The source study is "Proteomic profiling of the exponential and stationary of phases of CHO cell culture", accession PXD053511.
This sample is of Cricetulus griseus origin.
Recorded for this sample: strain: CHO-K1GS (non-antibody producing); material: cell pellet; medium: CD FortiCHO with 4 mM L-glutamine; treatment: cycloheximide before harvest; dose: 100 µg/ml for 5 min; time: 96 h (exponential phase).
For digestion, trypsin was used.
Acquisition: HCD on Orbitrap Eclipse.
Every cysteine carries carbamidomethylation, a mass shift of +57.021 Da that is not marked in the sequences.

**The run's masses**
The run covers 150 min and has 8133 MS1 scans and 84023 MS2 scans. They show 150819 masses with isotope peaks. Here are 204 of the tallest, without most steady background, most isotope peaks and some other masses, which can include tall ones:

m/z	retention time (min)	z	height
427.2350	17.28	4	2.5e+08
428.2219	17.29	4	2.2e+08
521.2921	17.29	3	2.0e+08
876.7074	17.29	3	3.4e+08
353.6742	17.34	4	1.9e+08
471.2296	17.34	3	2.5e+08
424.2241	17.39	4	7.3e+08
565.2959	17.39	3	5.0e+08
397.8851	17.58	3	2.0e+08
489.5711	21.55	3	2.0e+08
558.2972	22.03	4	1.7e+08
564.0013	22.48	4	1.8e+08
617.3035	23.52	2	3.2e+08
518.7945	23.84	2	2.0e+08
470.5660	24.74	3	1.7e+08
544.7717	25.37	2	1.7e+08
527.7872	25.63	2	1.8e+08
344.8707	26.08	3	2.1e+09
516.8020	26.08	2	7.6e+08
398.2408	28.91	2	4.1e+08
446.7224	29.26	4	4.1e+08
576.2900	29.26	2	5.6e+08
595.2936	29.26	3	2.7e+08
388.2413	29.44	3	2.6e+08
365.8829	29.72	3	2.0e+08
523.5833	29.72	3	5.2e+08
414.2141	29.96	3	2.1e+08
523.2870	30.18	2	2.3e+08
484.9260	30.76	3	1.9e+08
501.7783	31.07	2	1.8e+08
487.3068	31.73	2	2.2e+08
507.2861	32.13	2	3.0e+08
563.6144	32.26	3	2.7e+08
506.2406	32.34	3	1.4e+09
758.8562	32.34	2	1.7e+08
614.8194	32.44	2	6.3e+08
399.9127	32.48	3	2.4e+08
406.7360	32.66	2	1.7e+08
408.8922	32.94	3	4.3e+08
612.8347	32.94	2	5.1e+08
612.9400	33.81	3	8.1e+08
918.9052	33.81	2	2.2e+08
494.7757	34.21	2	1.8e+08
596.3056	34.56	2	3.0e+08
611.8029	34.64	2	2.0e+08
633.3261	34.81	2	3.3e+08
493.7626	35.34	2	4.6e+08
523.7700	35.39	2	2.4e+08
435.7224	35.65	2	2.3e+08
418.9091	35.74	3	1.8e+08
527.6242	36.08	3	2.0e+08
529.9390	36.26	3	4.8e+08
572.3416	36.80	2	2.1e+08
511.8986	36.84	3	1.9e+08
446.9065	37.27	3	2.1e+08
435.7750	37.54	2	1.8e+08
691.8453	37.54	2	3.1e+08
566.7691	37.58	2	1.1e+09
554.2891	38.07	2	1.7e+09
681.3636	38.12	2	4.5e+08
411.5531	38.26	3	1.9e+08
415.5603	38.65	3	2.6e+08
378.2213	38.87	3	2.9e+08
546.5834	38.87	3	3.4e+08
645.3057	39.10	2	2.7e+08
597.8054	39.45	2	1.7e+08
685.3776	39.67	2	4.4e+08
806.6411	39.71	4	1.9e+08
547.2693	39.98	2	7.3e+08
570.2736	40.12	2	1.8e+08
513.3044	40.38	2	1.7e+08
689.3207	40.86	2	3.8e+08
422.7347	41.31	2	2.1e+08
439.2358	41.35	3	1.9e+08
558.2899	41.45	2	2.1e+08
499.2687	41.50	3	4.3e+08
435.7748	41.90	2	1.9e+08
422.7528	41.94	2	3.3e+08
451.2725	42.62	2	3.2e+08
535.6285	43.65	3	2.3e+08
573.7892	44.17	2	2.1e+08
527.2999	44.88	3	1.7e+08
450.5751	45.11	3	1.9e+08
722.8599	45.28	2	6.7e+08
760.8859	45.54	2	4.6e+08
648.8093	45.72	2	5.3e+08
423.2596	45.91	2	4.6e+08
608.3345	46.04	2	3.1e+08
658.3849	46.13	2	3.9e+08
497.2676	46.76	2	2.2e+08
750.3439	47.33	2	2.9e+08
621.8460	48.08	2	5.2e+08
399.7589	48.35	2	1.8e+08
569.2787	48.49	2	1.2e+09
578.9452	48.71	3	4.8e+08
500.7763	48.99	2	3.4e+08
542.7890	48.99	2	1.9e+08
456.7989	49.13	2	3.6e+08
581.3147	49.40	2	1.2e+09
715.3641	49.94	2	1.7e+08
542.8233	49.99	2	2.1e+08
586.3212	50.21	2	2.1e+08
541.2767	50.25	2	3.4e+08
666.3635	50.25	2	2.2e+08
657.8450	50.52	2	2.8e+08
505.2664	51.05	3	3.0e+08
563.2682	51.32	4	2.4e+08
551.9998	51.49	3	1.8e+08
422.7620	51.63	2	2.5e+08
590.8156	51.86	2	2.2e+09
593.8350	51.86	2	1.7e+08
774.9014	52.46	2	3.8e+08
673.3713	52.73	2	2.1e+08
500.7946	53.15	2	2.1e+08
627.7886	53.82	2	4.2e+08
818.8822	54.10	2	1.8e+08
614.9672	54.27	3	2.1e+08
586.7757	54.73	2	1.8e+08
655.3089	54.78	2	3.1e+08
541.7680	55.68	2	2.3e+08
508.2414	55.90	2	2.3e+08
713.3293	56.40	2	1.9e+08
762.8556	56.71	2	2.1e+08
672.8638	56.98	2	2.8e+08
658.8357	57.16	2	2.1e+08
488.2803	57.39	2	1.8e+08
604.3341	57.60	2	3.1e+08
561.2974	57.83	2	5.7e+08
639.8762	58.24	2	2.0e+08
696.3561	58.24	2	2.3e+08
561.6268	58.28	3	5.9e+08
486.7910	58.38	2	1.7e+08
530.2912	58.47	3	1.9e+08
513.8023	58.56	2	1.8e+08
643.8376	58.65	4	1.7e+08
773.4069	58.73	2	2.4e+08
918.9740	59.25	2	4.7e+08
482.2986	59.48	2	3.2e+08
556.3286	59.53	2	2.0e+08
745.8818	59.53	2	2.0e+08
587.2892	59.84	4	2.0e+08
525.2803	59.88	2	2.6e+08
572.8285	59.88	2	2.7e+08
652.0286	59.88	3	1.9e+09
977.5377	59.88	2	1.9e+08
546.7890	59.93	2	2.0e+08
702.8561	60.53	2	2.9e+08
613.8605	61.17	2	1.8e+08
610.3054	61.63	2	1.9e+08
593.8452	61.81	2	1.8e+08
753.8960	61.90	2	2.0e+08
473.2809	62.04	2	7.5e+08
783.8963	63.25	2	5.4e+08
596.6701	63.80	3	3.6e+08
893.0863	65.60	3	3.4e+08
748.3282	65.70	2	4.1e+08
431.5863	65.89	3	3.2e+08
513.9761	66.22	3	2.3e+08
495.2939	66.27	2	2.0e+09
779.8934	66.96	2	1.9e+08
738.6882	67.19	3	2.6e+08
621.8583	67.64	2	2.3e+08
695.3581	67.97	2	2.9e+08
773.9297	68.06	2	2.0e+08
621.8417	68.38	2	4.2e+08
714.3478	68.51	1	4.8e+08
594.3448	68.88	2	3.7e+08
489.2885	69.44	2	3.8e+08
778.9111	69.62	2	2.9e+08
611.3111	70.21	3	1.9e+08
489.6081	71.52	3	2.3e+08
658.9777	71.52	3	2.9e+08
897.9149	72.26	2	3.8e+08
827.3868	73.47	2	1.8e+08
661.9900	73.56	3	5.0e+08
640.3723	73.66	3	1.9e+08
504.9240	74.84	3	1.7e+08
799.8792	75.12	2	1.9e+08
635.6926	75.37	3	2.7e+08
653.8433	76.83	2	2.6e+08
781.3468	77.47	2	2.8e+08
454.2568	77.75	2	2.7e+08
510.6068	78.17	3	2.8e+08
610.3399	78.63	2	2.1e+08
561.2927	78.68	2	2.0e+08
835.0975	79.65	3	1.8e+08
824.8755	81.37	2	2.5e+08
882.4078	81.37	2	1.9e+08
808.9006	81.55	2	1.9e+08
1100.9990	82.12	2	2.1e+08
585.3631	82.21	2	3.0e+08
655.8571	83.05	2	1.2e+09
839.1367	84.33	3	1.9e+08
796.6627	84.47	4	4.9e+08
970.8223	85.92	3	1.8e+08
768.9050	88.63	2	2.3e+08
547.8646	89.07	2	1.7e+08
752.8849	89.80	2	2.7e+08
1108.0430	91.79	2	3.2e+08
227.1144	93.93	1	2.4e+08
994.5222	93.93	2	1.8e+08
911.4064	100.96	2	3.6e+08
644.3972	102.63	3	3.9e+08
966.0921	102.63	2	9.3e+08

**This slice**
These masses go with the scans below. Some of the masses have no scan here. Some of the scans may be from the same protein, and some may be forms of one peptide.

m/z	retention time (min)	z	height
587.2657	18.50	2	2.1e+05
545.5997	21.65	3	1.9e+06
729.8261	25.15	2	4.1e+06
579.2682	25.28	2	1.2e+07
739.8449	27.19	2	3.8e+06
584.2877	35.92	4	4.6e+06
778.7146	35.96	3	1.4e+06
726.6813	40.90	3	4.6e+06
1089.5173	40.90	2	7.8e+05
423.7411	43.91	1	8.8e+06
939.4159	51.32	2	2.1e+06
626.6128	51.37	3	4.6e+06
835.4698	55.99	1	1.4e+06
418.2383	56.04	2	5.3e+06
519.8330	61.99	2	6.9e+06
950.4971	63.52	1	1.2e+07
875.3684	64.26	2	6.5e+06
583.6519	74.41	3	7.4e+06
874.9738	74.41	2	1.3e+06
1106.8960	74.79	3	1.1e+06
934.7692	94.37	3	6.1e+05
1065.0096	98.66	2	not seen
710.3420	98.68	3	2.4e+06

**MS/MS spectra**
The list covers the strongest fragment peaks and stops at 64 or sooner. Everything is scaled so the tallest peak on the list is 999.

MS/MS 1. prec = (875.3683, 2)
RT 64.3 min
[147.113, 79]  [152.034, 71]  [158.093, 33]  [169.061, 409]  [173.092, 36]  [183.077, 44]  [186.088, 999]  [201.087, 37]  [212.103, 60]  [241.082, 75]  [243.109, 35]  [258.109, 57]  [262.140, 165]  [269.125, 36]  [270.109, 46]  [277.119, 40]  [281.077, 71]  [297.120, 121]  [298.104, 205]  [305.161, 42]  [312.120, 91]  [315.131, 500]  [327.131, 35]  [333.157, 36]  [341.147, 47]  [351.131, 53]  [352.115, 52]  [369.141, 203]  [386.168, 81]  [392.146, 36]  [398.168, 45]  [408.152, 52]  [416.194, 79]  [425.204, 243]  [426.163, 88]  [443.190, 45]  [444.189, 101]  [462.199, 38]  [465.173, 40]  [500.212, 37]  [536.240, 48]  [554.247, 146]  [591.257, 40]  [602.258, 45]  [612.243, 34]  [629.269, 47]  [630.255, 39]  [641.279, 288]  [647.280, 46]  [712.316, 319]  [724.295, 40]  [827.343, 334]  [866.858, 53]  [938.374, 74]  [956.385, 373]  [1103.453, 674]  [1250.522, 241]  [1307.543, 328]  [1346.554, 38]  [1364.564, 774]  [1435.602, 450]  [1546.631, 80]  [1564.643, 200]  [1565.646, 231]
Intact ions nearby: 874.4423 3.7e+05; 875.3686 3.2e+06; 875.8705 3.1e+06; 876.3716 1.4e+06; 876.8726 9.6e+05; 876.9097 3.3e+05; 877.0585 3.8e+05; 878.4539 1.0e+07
Peaks accounted for: y(1) = 147.113, a(2) = 158.093, b(2)-NH3 = 169.061, internal-EA-CO = 173.092, internal-EA-H2O = 183.077, b(2) = 186.088, internal-EA = 201.087, internal-QE = 258.109, y(2) = 262.140, internal-FE = 277.119, b(3)-H2O = 297.120, b(3)-NH3 = 298.104, b(3) = 315.131, internal-AGGF = 333.157, b(4)-NH3 = 369.141, b(4) = 386.168, internal-FED = 392.146, y(3) = 425.204, b(5)-NH3 = 426.163, b(5) = 443.190, b(6) = 500.212, y(4)-H2O = 536.240, y(4) = 554.247, b(7)-H2O = 629.269, b(7)-NH3 = 630.255, y(5) = 641.279, b(7) = 647.280, y(6) = 712.316, y(7) = 827.343, precursor-NH3 2+ = 866.858, y(8)-H2O = 938.374, y(8) = 956.385, y(9) = 1103.453, y(10) = 1250.522, y(11) = 1307.543, y(12)-H2O = 1346.554, y(12) = 1364.564, y(13) = 1435.602, y(14)-H2O = 1546.631, y(14) = 1564.643, y(14) 13C = 1565.646
Ranked matches:
1. GQEAGGFFEDASEYDK (prob. 0.99)
Source protein: Probable ATP-dependent RNA helicase DDX27 (Ddx27, A0A8C2M796)

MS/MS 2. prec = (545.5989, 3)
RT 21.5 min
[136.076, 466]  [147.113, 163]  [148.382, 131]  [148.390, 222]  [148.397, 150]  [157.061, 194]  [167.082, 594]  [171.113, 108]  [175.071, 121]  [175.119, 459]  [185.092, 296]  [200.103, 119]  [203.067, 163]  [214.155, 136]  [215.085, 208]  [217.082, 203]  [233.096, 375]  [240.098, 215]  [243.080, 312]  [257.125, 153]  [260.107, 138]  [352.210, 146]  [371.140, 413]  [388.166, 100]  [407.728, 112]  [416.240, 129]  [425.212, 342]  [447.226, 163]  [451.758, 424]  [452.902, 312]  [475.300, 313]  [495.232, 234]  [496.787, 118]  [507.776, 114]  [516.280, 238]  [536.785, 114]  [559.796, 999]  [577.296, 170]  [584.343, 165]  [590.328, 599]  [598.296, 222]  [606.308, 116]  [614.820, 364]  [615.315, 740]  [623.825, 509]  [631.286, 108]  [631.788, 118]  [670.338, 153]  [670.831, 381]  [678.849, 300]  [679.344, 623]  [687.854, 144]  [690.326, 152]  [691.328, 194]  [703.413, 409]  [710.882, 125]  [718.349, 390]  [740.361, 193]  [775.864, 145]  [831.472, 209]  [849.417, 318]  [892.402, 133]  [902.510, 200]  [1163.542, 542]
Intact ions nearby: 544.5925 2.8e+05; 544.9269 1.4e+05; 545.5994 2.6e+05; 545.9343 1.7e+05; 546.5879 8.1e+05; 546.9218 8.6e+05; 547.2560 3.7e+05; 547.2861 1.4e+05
Peaks accounted for: y(1) = 175.119, internal-AQ = 200.103, internal-SE = 217.082, a(2) = 233.096, b(2)-H2O = 243.080, internal-QQ = 257.125, internal-MQ = 260.107, y(6) 2+ = 352.210, b(3)-H2O = 371.140, internal-MQQ = 388.166, y(7)-NH3 2+ = 407.728, y(7) 2+ = 416.240, y(8) 2+ = 451.758, y(4) = 475.300, y(9) 2+ = 516.280, y(10) 2+ = 559.796, y(5) = 590.328, y(11)-H2O 2+ = 614.820, y(11)-NH3 2+ = 615.315, y(11) 2+ = 623.825, y(12)-H2O 2+ = 678.849, y(12)-NH3 2+ = 679.344, y(12) 2+ = 687.854, y(6) = 703.413, y(7) = 831.472, y(8) = 902.510
Ranked matches:
1. EMQQSEAQIDTAKR (prob. 0.99)
Source protein: Probable ATP-dependent RNA helicase DDX27 (Ddx27, A0A8C2M796)

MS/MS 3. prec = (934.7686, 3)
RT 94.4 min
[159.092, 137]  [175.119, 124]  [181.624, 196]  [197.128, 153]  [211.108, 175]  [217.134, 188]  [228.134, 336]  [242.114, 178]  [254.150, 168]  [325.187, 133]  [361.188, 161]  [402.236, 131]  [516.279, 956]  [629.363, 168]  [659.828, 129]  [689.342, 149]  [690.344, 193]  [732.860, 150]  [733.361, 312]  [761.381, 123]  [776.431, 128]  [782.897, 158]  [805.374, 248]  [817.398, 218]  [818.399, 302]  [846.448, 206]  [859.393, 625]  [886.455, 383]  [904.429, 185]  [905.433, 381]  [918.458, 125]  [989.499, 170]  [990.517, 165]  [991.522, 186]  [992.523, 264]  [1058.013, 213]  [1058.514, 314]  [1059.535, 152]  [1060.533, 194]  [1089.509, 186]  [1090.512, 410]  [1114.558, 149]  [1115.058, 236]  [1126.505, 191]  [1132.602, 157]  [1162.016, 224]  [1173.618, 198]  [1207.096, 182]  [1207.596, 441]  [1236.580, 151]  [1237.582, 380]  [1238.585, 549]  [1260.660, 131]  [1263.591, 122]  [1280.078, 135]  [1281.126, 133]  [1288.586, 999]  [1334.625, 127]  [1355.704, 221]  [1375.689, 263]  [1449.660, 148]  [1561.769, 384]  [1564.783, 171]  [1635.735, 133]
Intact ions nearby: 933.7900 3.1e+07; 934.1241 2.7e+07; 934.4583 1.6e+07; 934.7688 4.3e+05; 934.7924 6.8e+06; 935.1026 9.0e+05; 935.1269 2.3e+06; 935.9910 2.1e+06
Peaks accounted for: imm(W) = 159.092, b(2)-NH3 = 211.108, b(2) = 228.134, b(3) = 325.187, y(7) = 846.448
Ranked matches:
1. VQPGVAMQEDLWDADWDSHQSLFK (prob. 0.60)
Source protein: Transmembrane protein 131 (Tmem131, A0A8C2MAC2), if the peptide is right
Probably co-isolated: SGPFGQIFRPDNFVFGQSGAGNNWAK, 3+, precursor 933.46. Ions: b(3) = 242.114, y(8) = 817.398, y(9) = 904.429, b(9) = 990.517, y(11) = 1089.509, y(12) = 1236.580

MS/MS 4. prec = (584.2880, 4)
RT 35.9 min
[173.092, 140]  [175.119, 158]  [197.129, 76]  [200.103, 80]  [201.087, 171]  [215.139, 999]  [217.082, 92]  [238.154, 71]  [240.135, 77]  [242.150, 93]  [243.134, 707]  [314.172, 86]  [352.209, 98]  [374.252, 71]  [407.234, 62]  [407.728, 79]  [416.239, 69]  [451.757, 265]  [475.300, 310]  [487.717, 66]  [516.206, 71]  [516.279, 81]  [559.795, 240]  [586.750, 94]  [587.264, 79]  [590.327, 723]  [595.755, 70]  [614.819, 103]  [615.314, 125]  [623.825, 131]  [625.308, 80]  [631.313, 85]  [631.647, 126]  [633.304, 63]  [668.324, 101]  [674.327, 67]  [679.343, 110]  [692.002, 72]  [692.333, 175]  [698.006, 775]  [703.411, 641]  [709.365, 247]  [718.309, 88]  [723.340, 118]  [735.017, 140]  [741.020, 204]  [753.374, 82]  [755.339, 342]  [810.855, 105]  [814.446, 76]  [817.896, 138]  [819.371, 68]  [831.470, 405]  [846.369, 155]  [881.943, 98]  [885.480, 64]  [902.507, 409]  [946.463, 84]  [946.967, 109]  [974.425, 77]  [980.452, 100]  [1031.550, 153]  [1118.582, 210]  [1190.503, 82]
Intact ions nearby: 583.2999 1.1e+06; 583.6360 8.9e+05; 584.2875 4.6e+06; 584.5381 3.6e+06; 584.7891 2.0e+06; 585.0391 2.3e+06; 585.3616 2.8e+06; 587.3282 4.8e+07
Relative to scan 2, this peptide measures about 699.35 Da heavier. The peaks in common include scan 2's y(6) 2+, y(7), y(7) 2+, y(8), y(8) 2+, y(9) 2+, y(10) 2+ and y(11) 2+.
Peaks accounted for: internal-TA = 173.092, y(1) = 175.119, internal-AQ = 200.103, internal-EA = 201.087, a(2) = 215.139, internal-SE = 217.082, y(4) 2+ = 238.154, internal-QI = 242.150, b(2) = 243.134, b(3) = 314.172, y(6) 2+ = 352.209, y(3) = 374.252, y(7)-H2O 2+ = 407.234, y(7)-NH3 2+ = 407.728, y(7) 2+ = 416.239, y(8) 2+ = 451.757, y(4) = 475.300, y(9) 2+ = 516.279, y(10) 2+ = 559.795, y(5) = 590.327, y(11)-H2O 2+ = 614.819, y(11)-NH3 2+ = 615.314, y(11) 2+ = 623.825, y(16) 3+ = 631.313, y(16) 3+ 13C = 631.647, y(17) 3+ = 674.327, y(12)-NH3 2+ = 679.343, y(18) 3+ = 698.006, y(6) = 703.411, y(19) 3+ = 741.020, y(13) 2+ = 753.374, y(7)-NH3 = 814.446, y(14) 2+ = 817.896, y(7) = 831.470, y(15) 2+ = 881.943, y(8)-NH3 = 885.480, y(8) = 902.507, y(16) 2+ = 946.463, y(16) 2+ 13C = 946.967, y(9) = 1031.550, y(10) = 1118.582
Ranked matches:
1. LEAEEKEMQQSEAQIDTAKR (prob. 0.99)
Source protein: Probable ATP-dependent RNA helicase DDX27 (Ddx27, A0A8C2M796)

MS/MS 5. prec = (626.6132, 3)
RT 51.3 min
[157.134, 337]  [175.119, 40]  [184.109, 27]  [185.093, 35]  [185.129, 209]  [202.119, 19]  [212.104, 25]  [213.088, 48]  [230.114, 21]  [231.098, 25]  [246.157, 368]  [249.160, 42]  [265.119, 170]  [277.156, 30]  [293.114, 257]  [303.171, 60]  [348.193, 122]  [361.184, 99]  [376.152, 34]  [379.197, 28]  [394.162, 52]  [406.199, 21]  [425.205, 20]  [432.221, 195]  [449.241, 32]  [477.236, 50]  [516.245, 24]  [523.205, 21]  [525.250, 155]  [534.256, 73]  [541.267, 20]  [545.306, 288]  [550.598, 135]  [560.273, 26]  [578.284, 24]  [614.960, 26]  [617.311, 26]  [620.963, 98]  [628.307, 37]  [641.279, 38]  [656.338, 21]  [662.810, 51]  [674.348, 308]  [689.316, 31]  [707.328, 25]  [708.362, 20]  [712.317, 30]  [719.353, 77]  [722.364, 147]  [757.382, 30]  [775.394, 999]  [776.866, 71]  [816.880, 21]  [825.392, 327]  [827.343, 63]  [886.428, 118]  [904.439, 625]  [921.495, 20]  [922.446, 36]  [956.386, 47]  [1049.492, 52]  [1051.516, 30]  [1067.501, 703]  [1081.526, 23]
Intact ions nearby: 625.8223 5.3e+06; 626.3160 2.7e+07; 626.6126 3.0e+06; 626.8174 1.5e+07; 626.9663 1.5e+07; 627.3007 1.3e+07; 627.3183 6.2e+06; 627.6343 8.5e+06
Against scan 1, this peptide measures about 128.10 Da heavier. The peaks in common include scan 1's y(3), y(5), y(6), y(7) and y(8). Moved by the same mass: that scan's b(6) to 628.307 (b(7) here).
Peaks accounted for: y(3) = 425.205, b(7) = 628.307, y(5) = 641.279, y(6) = 712.317, y(7) = 827.343, b(9)-H2O = 904.439, b(9) = 922.446, y(8) = 956.386
Ranked matches:
1. KGQEAGGFFEDASEYDK (prob. 0.90)
Source protein: Probable ATP-dependent RNA helicase DDX27 (Ddx27, A0A8C2M796)
Probably co-isolated: ALYETELADAR, 2+, precursor 626.32. Ions: y(1) = 175.119, b(2) = 185.129, y(2) = 246.157, b(3) = 348.193, y(3) = 361.184, y(4) = 432.221, b(4) = 477.236, y(5) = 545.306, b(5) = 578.284, y(6) = 674.348, b(6) = 707.328, y(7) = 775.394, y(9) = 1067.501

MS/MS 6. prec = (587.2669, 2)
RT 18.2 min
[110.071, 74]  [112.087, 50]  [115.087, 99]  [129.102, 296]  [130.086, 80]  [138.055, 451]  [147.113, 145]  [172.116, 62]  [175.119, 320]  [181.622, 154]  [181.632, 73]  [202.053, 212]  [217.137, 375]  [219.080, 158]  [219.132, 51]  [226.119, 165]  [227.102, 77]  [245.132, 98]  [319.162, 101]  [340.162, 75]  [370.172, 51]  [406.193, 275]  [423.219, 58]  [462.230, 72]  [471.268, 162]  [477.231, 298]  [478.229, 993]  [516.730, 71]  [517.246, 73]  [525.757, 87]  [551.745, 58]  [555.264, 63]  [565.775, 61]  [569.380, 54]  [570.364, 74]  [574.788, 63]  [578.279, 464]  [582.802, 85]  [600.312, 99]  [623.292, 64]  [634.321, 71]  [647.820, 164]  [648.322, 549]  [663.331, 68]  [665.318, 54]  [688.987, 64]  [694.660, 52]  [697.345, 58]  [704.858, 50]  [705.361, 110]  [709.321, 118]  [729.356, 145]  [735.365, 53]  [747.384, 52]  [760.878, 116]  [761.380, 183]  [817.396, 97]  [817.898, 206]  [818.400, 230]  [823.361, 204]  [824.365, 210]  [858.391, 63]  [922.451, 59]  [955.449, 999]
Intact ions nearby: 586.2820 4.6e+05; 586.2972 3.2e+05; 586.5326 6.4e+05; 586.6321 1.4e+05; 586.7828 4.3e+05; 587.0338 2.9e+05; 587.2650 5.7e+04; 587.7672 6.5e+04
Peaks accounted for: imm(R-NH3) = 112.087, y(1) = 175.119, b(2) = 219.080, y(5) = 471.268, y(9) 2+ = 478.229, y(10) 2+ = 551.745, precursor-CH4SO 2+ = 555.264, y(6) = 600.312, y(7) = 729.356, y(8) = 858.391, y(9) = 955.449
Ranked matches:
1. AM(ox)PEEEPAAGR (prob. 0.99)
Source protein: Probable ATP-dependent RNA helicase DDX27 (Ddx27, A0A8C2M796)
Probably co-isolated: MLQSTAHRPSGQPQNMTASGDK, 4+, precursor 586.28. Ions: y(1) = 147.113, b(2) = 245.132, y(3) = 319.162, y(4) = 406.193, y(5) = 477.231, y(6) = 578.279, y(7) = 709.321, y(8) = 823.361

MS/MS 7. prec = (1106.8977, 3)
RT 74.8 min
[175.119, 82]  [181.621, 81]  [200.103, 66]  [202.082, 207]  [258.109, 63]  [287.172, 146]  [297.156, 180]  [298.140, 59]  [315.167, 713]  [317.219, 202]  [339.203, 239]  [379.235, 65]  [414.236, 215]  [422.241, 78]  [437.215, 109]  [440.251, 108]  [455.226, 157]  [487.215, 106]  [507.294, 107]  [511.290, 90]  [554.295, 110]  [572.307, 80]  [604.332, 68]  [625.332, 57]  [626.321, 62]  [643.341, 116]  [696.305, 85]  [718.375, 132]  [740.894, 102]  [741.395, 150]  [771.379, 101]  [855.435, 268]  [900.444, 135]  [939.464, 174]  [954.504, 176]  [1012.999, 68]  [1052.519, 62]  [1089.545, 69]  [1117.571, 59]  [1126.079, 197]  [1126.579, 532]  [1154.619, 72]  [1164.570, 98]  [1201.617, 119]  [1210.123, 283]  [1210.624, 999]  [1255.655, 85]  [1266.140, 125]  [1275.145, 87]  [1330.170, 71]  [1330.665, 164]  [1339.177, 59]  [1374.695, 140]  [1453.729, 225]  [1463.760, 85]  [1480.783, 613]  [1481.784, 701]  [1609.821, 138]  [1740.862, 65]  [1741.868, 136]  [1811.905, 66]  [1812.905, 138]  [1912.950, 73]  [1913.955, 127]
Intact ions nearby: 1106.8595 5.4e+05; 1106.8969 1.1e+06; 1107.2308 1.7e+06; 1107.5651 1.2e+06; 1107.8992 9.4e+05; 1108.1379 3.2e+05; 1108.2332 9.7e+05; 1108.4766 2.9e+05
Peaks accounted for: internal-AQ = 200.103, b(2) = 202.082, internal-QE = 258.109, a(3) = 287.172, b(3)-H2O = 297.156, b(3)-NH3 = 298.140, b(3) = 315.167, y(3) = 317.219, internal-PLQ = 339.203, internal-PAPL = 379.235, b(4) = 414.236, internal-PLQT = 440.251, internal-PAPLQ = 507.294, internal-PLQTA = 511.290, b(6)-H2O = 554.295, b(6) = 572.307, y(6) = 604.332, b(7)-H2O = 625.332, b(7)-NH3 = 626.321, b(7) = 643.341, y(7) = 718.375, y(14) 2+ = 740.894, y(14) 2+ 13C = 741.395, y(8) = 855.435, b(9) = 900.444, y(9) = 954.504, y(21)-NH3 2+ = 1117.571, y(21) 2+ = 1126.079, y(11) = 1154.619, y(23)-NH3 2+ = 1201.617, y(23) 2+ = 1210.123, y(24)-NH3 2+ = 1266.140, y(25)-NH3 2+ = 1330.170, y(25)-NH3 2+ 13C = 1330.665, y(14)-NH3 = 1463.760, y(14) = 1480.783, y(14) 13C = 1481.784, y(15) = 1609.821, y(16) = 1740.862, y(16) 13C = 1741.868, y(17) = 1811.905, y(17) 13C = 1812.905, y(18) = 1912.950, y(18) 13C = 1913.955
Ranked matches:
1. NSLVSAAQEPAPLQTAMEPQTTVVHNATDGIK (prob. 0.99)
Source protein: calcium/calmodulin-dependent protein kinase (Camk2g, A0A8C2LZZ7)

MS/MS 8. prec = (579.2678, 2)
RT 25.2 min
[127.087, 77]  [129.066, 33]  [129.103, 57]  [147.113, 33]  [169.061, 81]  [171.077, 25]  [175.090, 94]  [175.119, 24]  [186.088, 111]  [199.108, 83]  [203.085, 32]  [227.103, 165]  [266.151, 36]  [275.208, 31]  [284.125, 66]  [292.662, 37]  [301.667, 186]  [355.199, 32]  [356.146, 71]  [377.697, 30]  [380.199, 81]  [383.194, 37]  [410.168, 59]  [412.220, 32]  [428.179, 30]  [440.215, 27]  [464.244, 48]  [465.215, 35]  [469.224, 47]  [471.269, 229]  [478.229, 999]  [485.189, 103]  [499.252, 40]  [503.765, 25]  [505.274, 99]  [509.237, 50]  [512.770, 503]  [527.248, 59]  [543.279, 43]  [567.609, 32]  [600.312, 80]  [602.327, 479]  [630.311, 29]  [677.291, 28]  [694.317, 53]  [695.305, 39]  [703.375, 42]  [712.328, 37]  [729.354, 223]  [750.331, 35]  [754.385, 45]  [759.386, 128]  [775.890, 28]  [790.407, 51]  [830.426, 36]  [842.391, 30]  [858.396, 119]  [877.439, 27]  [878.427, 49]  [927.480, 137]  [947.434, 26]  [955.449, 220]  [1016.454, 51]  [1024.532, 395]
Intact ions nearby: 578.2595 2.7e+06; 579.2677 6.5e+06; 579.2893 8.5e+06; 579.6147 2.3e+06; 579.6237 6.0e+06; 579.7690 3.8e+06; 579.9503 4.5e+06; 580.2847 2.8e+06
Relative to scan 6, the neutral mass is about 16.00 Da lighter. Shared peaks include scan 6's y(1), y(5), y(6), y(7), y(8), y(9) and y(9) 2+. Moved by the same mass: that scan's b(2) to 203.085.
Peaks accounted for: a(2) = 175.090, y(1) = 175.119, b(2) = 203.085, internal-PEE = 356.146, y(9)-H2O 2+ = 469.224, y(5) = 471.269, y(9) 2+ = 478.229, internal-PEEE = 485.189, y(6) = 600.312, y(7)-NH3 = 712.328, y(7) = 729.354, y(8) = 858.396, y(9) = 955.449
Ranked matches:
1. AMPEEEPAAGR (prob. 0.99)
Source protein: Probable ATP-dependent RNA helicase DDX27 (Ddx27, A0A8C2M796)
Probably co-isolated: KDDLASETSSTPGTATR, 3+, precursor 579.62. Ions: y(5) = 505.274, b(5) = 543.279, y(6) = 602.327, b(6) = 630.311, y(7) = 703.375, y(8) = 790.407, y(9) = 877.439, b(9) = 947.434

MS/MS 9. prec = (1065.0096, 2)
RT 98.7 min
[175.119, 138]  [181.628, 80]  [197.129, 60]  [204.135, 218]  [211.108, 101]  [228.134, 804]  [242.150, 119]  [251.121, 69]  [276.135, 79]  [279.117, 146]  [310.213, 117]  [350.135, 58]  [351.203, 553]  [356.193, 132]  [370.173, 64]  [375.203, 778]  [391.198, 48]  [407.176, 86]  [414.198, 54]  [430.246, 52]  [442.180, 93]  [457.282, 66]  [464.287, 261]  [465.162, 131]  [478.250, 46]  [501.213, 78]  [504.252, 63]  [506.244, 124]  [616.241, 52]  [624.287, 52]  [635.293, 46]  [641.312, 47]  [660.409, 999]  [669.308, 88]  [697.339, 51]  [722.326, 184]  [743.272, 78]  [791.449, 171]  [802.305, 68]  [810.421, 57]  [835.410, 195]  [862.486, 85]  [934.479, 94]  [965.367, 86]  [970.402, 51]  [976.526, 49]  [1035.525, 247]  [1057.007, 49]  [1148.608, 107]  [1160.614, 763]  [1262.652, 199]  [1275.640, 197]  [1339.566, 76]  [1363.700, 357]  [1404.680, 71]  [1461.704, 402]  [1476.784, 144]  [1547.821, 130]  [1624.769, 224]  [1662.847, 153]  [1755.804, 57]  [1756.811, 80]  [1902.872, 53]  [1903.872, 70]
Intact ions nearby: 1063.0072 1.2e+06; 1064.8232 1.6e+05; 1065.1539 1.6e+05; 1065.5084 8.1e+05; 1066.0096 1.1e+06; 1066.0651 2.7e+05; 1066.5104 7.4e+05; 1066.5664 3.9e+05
Peaks accounted for: y(13) = 1476.784
Ranked matches:
1. EGMYDGSWALADVMSQLKK (prob. 0.60)
Source protein: Probable ATP-dependent RNA helicase DDX27 (Ddx27, A0A8C2M796), if the peptide is right
Probably co-isolated: VQFMYGEDPSNAMPVIFGK, 2+, precursor 1065.51. Ions: y(2) = 204.135, b(2) = 228.134, y(3) = 351.203, b(3) = 375.203, y(4) = 464.287, b(4) = 506.244, y(6) = 660.409, b(5) = 669.308, y(7) = 791.449, y(8) = 862.486, b(8) = 970.402, y(9) = 976.526, y(11) = 1160.614, y(12) = 1275.640, b(12) = 1339.566, y(13) = 1404.680, y(14) = 1461.704, y(15) = 1624.769, y(16) = 1755.804, y(17) = 1902.872

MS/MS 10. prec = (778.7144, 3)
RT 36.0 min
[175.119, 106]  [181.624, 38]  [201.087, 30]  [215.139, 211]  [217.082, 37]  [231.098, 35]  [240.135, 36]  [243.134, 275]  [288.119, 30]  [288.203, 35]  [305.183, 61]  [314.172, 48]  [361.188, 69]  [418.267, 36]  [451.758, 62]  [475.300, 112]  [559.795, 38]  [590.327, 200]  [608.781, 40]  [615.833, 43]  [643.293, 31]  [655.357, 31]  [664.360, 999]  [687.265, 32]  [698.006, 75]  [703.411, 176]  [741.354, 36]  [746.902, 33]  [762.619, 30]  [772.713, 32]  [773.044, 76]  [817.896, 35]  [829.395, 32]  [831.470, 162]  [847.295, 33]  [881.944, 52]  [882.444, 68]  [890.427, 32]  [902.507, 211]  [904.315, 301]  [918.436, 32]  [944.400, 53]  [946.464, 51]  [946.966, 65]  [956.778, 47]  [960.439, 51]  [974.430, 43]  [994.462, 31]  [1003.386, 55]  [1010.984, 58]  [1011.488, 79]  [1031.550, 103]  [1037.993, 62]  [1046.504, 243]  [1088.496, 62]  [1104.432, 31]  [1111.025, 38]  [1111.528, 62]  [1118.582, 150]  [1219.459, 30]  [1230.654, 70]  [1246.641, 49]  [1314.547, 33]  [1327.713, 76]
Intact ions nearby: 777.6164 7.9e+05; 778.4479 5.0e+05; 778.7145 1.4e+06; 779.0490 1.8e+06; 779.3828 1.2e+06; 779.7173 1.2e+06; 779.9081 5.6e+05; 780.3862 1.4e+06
Same neutral mass as scan 4, in a different charge state and at about the same time. The peaks in common include that scan's y(8) 2+, y(9), y(10), y(10) 2+, y(14) 2+, y(15) 2+, y(16) 2+ and y(18) 3+.
Peaks accounted for: y(1) = 175.119, internal-EA = 201.087, a(2) = 215.139, internal-SE = 217.082, b(2) = 243.134, internal-SEA = 288.119, b(3) = 314.172, y(8) 2+ = 451.758, y(4) = 475.300, y(10) 2+ = 559.795, y(5) = 590.327, b(10) 2+ = 608.781, b(11)-H2O 2+ = 643.293, y(18) 3+ = 698.006, y(6) = 703.411, precursor-H2O 3+ = 772.713, precursor-NH3 3+ = 773.044, y(14) 2+ = 817.896, b(7) = 829.395, y(7) = 831.470, y(15) 2+ = 881.944, y(15) 2+ 13C = 882.444, y(8) = 902.507, y(16) 2+ = 946.464, y(16) 2+ 13C = 946.966, b(8) = 960.439, y(17) 2+ = 1010.984, y(17) 2+ 13C = 1011.488, y(9) = 1031.550, y(18)-NH3 2+ = 1037.993, y(18) 2+ = 1046.504, b(9) = 1088.496, y(19) 2+ = 1111.025, y(19) 2+ 13C = 1111.528, y(10) = 1118.582, y(11) = 1246.641
Ranked matches:
1. LEAEEKEMQQSEAQIDTAKR (prob. 0.99)
Source protein: Probable ATP-dependent RNA helicase DDX27 (Ddx27, A0A8C2M796)

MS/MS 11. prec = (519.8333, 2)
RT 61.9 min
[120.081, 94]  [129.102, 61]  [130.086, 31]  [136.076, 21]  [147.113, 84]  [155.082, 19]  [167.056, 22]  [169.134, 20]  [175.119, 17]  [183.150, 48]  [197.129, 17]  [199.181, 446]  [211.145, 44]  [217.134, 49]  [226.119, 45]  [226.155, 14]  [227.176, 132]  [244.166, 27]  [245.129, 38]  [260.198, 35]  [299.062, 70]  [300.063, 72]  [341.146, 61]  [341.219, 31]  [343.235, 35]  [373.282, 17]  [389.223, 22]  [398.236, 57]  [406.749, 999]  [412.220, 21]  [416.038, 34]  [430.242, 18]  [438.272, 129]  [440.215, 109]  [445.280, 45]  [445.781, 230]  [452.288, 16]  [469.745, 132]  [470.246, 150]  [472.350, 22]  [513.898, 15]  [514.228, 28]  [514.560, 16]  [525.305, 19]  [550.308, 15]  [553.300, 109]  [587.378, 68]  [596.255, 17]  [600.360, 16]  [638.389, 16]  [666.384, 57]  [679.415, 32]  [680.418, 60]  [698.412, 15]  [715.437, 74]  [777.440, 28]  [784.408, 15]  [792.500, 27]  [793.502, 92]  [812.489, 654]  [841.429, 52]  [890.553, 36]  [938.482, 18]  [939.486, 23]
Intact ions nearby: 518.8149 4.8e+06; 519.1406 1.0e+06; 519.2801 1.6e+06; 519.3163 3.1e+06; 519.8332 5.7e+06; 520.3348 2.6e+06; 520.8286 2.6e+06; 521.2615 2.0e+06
Peaks accounted for: y(1)-H2O = 129.102, y(1)-NH3 = 130.086, y(1) = 147.113, internal-IP-CO = 183.150, a(2) = 199.181, internal-IP = 211.145, internal-PQ = 226.119, b(2) = 227.176, y(2) = 260.198, internal-PQD = 341.146, y(3) = 373.282, y(7)-NH3 2+ = 398.236, y(7) 2+ = 406.749, internal-PQDV = 440.215, b(4) = 452.288, y(4) = 472.350, internal-PQDVI = 553.300, y(5) = 587.378, a(6) = 638.389, b(6) = 666.384, y(6)-NH3 = 698.412, y(6) = 715.437, y(7) = 812.489
Ranked matches:
1. IIPQDVILK (prob. 0.99)
Source protein: Probable ATP-dependent RNA helicase DDX27 (Ddx27, A0A8C2M796)
Probably co-isolated: FPLLQPPPK, 2+, precursor 518.81. Ions: y(2) = 244.166, b(2) = 245.129, y(3) = 341.219, y(4) = 438.272, y(6) = 679.415, y(7) = 792.500

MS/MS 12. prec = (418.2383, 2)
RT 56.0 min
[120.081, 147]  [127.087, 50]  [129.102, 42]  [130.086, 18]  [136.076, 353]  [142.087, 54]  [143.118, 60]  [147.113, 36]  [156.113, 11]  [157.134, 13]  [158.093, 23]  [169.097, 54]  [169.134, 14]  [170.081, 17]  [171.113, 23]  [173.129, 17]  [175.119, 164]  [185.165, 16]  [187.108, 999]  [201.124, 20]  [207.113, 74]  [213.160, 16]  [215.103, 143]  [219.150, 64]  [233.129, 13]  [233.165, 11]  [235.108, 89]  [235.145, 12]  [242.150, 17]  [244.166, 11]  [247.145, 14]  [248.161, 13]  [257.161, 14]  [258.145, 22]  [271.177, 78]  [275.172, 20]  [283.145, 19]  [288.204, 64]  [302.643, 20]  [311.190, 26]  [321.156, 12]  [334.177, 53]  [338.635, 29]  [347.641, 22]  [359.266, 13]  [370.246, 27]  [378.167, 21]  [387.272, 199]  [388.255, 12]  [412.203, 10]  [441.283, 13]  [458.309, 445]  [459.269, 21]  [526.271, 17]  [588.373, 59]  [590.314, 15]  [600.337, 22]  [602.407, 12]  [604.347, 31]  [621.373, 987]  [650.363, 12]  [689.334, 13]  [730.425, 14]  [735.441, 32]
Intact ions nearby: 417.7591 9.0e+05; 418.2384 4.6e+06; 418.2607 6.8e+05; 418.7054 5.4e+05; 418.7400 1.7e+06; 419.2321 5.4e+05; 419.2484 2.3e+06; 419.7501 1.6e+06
Peaks accounted for: imm(Y) = 136.076, internal-AV-CO = 143.118, y(1)-NH3 = 158.093, internal-AV = 171.113, y(1) = 175.119, internal-VL-CO = 185.165, a(2) = 187.108, internal-YA-CO = 207.113, internal-VL = 213.160, b(2) = 215.103, internal-YA = 235.108, y(2)-NH3 = 271.177, y(2) = 288.204, y(5) 2+ = 311.190, internal-VYA = 334.177, y(3)-NH3 = 370.246, b(3) = 378.167, y(3) = 387.272, y(4)-NH3 = 441.283, y(4) = 458.309, y(5)-NH3 = 604.347, y(5) = 621.373
Ranked matches:
1. DVYAVLR (prob. 0.99)
Source protein: Probable ATP-dependent RNA helicase DDX27 (Ddx27, A0A8C2M796)

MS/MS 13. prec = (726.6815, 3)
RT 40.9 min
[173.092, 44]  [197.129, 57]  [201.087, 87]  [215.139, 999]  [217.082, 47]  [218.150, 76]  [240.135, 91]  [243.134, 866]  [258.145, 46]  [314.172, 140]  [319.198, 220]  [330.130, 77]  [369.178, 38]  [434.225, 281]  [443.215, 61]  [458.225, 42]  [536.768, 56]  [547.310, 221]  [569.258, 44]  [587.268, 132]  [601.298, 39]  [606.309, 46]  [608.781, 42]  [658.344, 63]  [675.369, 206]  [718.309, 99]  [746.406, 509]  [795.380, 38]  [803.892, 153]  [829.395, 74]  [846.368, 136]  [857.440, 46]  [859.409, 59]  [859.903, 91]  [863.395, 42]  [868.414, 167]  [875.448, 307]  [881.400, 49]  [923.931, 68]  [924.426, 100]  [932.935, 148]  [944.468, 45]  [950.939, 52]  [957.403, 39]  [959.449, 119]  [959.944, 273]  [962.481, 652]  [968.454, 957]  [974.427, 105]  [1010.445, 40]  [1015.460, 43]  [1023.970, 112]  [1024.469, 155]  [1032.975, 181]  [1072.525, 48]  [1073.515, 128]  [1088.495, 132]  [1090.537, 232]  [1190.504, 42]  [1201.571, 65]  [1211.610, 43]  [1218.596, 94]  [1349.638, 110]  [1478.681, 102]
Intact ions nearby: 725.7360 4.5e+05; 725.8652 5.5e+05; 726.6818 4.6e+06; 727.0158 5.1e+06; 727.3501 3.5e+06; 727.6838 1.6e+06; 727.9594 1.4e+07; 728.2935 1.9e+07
Against scan 10, the neutral mass is about 156.10 Da lighter. The peaks in common include that scan's b(2), b(3), b(7), b(9) and b(10) 2+. Shifted by that mass: scan 10's y(4) to 319.198 (y(3) here), y(5) to 434.225 (y(4) here), y(6) to 547.310 (y(5) here), y(7) to 675.369 (y(6) here), y(8) to 746.406 (y(7) here).
Peaks accounted for: internal-TA = 173.092, internal-EA = 201.087, a(2) = 215.139, internal-SE = 217.082, y(2) = 218.150, internal-EK-H2O = 240.135, b(2) = 243.134, internal-EK = 258.145, b(3) = 314.172, y(3) = 319.198, internal-EAE = 330.130, y(4) = 434.225, b(4) = 443.215, internal-AEEK = 458.225, y(10)-H2O 2+ = 536.768, y(5) = 547.310, b(10) 2+ = 608.781, y(6)-NH3 = 658.344, y(6) = 675.369, y(7) = 746.406, y(14)-NH3 2+ = 795.380, y(14) 2+ = 803.892, b(7) = 829.395, y(8)-H2O = 857.440, y(15)-H2O 2+ = 859.409, y(15)-NH3 2+ = 859.903, y(15) 2+ = 868.414, y(8) = 875.448, y(16)-H2O 2+ = 923.931, y(16)-NH3 2+ = 924.426, y(16) 2+ = 932.935, y(9)-H2O = 944.468, y(17)-H2O 2+ = 959.449, y(17)-NH3 2+ = 959.944, y(9) = 962.481, y(17) 2+ = 968.454, y(18)-H2O 2+ = 1023.970, y(18)-NH3 2+ = 1024.469, y(18) 2+ = 1032.975, y(10)-H2O = 1072.525, y(10)-NH3 = 1073.515, b(9) = 1088.495, y(10) = 1090.537, y(11)-NH3 = 1201.571, y(11) = 1218.596, y(12) = 1349.638, y(13) = 1478.681
Ranked matches:
1. LEAEEKEMQQSEAQIDTAK (prob. 0.99)
Source protein: Probable ATP-dependent RNA helicase DDX27 (Ddx27, A0A8C2M796)

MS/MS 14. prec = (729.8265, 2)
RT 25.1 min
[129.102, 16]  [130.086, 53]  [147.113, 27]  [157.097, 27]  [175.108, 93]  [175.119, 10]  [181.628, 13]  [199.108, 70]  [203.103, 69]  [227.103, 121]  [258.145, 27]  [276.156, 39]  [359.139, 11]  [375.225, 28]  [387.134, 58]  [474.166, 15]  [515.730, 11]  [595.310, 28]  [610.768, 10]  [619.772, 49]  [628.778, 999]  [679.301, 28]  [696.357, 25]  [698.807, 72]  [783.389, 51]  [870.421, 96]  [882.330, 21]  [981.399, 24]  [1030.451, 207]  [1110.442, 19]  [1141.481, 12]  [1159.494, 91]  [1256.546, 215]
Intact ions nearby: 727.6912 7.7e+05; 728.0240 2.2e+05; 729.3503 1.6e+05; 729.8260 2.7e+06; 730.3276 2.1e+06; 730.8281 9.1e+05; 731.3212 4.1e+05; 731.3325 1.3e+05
Peaks accounted for: y(1)-H2O = 129.102, y(1)-NH3 = 130.086, y(1) = 147.113, a(2) = 175.108, internal-TP = 199.108, b(2) = 203.103, internal-PE = 227.103, y(2)-H2O = 258.145, y(2) = 276.156, y(3) = 375.225, internal-PEC = 387.134, internal-PECS = 474.166, y(9) 2+ = 515.730, y(5) = 595.310, y(11)-H2O 2+ = 619.772, y(11) 2+ = 628.778, y(12) 2+ = 679.301, y(6) = 696.357, y(7) = 783.389, y(8) = 870.421, y(9) = 1030.451, y(10)-H2O = 1141.481, y(10) = 1159.494, y(11) = 1256.546
Ranked matches:
1. TTPECSSTGYVEK (prob. 0.99)
Source protein: Protein JTB (H671_1g1477, A0A061IPS8)

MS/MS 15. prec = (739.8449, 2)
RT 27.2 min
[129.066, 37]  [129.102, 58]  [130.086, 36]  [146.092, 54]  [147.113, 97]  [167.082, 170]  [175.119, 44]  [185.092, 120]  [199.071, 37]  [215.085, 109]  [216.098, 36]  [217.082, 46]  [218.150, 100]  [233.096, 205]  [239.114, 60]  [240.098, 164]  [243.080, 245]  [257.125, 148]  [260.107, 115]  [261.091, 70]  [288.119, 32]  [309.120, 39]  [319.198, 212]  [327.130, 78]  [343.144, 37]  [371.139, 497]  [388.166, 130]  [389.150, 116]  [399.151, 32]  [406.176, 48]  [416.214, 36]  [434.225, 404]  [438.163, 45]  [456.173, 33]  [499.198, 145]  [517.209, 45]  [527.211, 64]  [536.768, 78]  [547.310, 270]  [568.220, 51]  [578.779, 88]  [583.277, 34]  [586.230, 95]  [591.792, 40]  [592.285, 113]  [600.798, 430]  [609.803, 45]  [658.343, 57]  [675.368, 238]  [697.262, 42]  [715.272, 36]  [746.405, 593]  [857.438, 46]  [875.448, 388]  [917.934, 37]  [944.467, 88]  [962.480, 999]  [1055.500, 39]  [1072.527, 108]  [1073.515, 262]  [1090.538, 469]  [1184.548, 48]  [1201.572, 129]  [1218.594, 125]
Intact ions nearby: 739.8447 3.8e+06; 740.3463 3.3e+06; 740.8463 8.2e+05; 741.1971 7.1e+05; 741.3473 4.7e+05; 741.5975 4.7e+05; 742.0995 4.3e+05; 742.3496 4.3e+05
Compared with scan 2, the neutral mass is about 156.10 Da lighter. Moved by the same mass: that scan's y(4) to 319.198 (y(3) here), y(5) to 434.225 (y(4) here), y(6) to 547.310 (y(5) here), y(7) to 675.368 (y(6) here), y(8) to 746.405 (y(7) here).
Peaks accounted for: y(1)-H2O = 129.102, y(1)-NH3 = 130.086, y(1) = 147.113, internal-SE-H2O = 199.071, internal-QS = 216.098, internal-SE = 217.082, y(2) = 218.150, a(2) = 233.096, b(2)-H2O = 243.080, internal-QQ = 257.125, internal-MQ = 260.107, b(2) = 261.091, internal-SEA = 288.119, y(3) = 319.198, b(3)-H2O = 371.139, internal-MQQ = 388.166, b(3) = 389.150, y(4)-H2O = 416.214, y(4) = 434.225, b(4)-H2O = 499.198, b(4) = 517.209, y(10)-H2O 2+ = 536.768, y(5) = 547.310, b(5)-H2O = 586.230, y(11)-H2O 2+ = 600.798, y(11) 2+ = 609.803, y(6)-NH3 = 658.343, y(6) = 675.368, b(6)-H2O = 715.272, y(7) = 746.405, y(8)-H2O = 857.438, y(8) = 875.448, y(9)-H2O = 944.467, y(9) = 962.480, y(10)-H2O = 1072.527, y(10)-NH3 = 1073.515, y(10) = 1090.538, y(11)-NH3 = 1201.572, y(11) = 1218.594
Ranked matches:
1. EMQQSEAQIDTAK (prob. 0.99)
Source protein: Probable ATP-dependent RNA helicase DDX27 (Ddx27, A0A8C2M796)

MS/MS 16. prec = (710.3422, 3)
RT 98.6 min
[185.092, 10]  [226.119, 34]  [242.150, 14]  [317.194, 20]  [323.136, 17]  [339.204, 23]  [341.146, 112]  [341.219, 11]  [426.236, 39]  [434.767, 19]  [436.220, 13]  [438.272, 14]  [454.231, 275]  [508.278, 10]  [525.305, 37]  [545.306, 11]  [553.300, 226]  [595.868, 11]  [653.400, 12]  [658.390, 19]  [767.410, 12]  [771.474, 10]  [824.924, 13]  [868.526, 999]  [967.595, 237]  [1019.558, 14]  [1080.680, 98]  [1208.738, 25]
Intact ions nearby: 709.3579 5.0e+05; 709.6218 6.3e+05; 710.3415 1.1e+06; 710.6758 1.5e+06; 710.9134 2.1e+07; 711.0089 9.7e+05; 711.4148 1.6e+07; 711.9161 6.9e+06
Peaks accounted for: y(14) 2+ = 767.410, y(15) 2+ = 824.924, y(9) = 1019.558
Ranked matches:
1. EGMYDGSWALADVMSQLKK (prob. 0.60)
Source protein: Probable ATP-dependent RNA helicase DDX27 (Ddx27, A0A8C2M796), if the peptide is right
Probably co-isolated: DPQLVPILIDAAR, 2+, precursor 710.91. Ions: y(3) = 317.194, b(3) = 341.146, b(4) = 454.231, y(5) = 545.306, b(5) = 553.300, y(6) = 658.390, y(7) = 771.474, y(8) = 868.526, y(9) = 967.595, y(10) = 1080.680, y(11) = 1208.738

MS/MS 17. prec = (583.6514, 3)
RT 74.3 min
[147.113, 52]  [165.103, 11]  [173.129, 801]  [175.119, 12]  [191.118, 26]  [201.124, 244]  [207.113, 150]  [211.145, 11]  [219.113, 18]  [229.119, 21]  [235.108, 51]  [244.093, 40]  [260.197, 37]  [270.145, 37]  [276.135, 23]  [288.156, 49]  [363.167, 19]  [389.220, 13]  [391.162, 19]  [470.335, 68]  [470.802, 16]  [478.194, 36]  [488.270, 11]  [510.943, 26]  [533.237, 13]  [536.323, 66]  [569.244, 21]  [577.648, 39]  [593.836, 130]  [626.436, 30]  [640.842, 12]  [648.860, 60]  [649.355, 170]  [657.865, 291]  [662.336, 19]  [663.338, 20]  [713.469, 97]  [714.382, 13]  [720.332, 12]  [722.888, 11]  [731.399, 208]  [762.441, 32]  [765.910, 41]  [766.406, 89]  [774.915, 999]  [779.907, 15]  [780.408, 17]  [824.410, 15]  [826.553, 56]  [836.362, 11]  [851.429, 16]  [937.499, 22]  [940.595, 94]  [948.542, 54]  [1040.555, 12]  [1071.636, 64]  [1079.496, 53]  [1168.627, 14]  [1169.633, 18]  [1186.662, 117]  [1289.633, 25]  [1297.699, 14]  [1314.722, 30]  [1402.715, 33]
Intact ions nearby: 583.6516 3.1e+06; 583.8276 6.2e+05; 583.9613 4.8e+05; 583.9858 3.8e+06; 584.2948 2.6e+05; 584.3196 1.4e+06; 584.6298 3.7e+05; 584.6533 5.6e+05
Peaks accounted for: y(1) = 147.113, a(2) = 173.129, b(2) = 201.124, internal-SF-CO = 207.113, internal-PL = 211.145, internal-SF = 235.108, internal-QD = 244.093, y(2) = 260.197, b(3)-H2O = 270.145, internal-FQ = 276.135, b(3) = 288.156, internal-SFQ = 363.167, internal-FQD = 391.162, y(4) = 470.335, y(8) 2+ = 470.802, internal-SFQD = 478.194, y(9) 2+ = 536.323, precursor-H2O 3+ = 577.648, y(10) 2+ = 593.836, y(5) = 626.436, y(11)-H2O 2+ = 648.860, y(11)-NH3 2+ = 649.355, y(11) 2+ = 657.865, y(6) = 713.469, y(12)-NH3 2+ = 722.888, y(12) 2+ = 731.399, y(13)-H2O 2+ = 765.910, y(13)-NH3 2+ = 766.406, y(13) 2+ = 774.915, y(7) = 826.553, y(8) = 940.595, y(9) = 1071.636, y(10)-NH3 = 1169.633, y(10) = 1186.662, y(11)-NH3 = 1297.699, y(11) = 1314.722
Ranked matches:
1. SLSFQDMNLSRPLLK (prob. 0.99)
Source protein: Probable ATP-dependent RNA helicase DDX27 (Ddx27, A0A8C2M796)

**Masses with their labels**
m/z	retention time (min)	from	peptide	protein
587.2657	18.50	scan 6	AM(ox)PEEEPAAGR	Ddx27
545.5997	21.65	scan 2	EMQQSEAQIDTAKR	Ddx27
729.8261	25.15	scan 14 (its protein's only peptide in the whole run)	TTPECSSTGYVEK	Protein JTB (A0A061IPS8) (rests on one peptide)
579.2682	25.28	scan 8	AMPEEEPAAGR	Ddx27
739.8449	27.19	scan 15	EMQQSEAQIDTAK	Ddx27
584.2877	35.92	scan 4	LEAEEKEMQQSEAQIDTAKR	Ddx27
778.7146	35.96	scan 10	LEAEEKEMQQSEAQIDTAKR	Ddx27
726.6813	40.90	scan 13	LEAEEKEMQQSEAQIDTAK	Ddx27
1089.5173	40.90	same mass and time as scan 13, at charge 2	LEAEEKEMQQSEAQIDTAK	Ddx27
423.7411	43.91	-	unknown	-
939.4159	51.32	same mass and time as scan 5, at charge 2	KGQEAGGFFEDASEYDK	Ddx27
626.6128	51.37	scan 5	KGQEAGGFFEDASEYDK	Ddx27
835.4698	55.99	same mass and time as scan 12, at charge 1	DVYAVLR	Ddx27
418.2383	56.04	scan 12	DVYAVLR	Ddx27
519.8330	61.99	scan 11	IIPQDVILK	Ddx27
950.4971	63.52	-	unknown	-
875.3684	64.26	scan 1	GQEAGGFFEDASEYDK	Ddx27
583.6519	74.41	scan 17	SLSFQDMNLSRPLLK	Ddx27
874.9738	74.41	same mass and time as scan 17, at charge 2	SLSFQDMNLSRPLLK	Ddx27
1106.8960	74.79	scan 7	NSLVSAAQEPAPLQTAMEPQTTVVHNATDGIK	Camk2g
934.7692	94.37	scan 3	VQPGVAMQEDLWDADWDSHQSLFK (uncertain)	Tmem131, if the peptide is right
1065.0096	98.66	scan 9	EGMYDGSWALADVMSQLKK (uncertain)	Ddx27, if the peptide is right
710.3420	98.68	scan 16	EGMYDGSWALADVMSQLKK (uncertain)	Ddx27, if the peptide is right

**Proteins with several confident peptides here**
- Scans 1, 2, 4, 5, 6, 8, 10, 11, 12, 13, 15 and 17: 10 peptides of Probable ATP-dependent RNA helicase DDX27 (Ddx27, A0A8C2M796). These scans cover residues 193-224, 583-591, 602-628 and 719-729 of its 788 residues. Scans 9 and 16 may belong here too.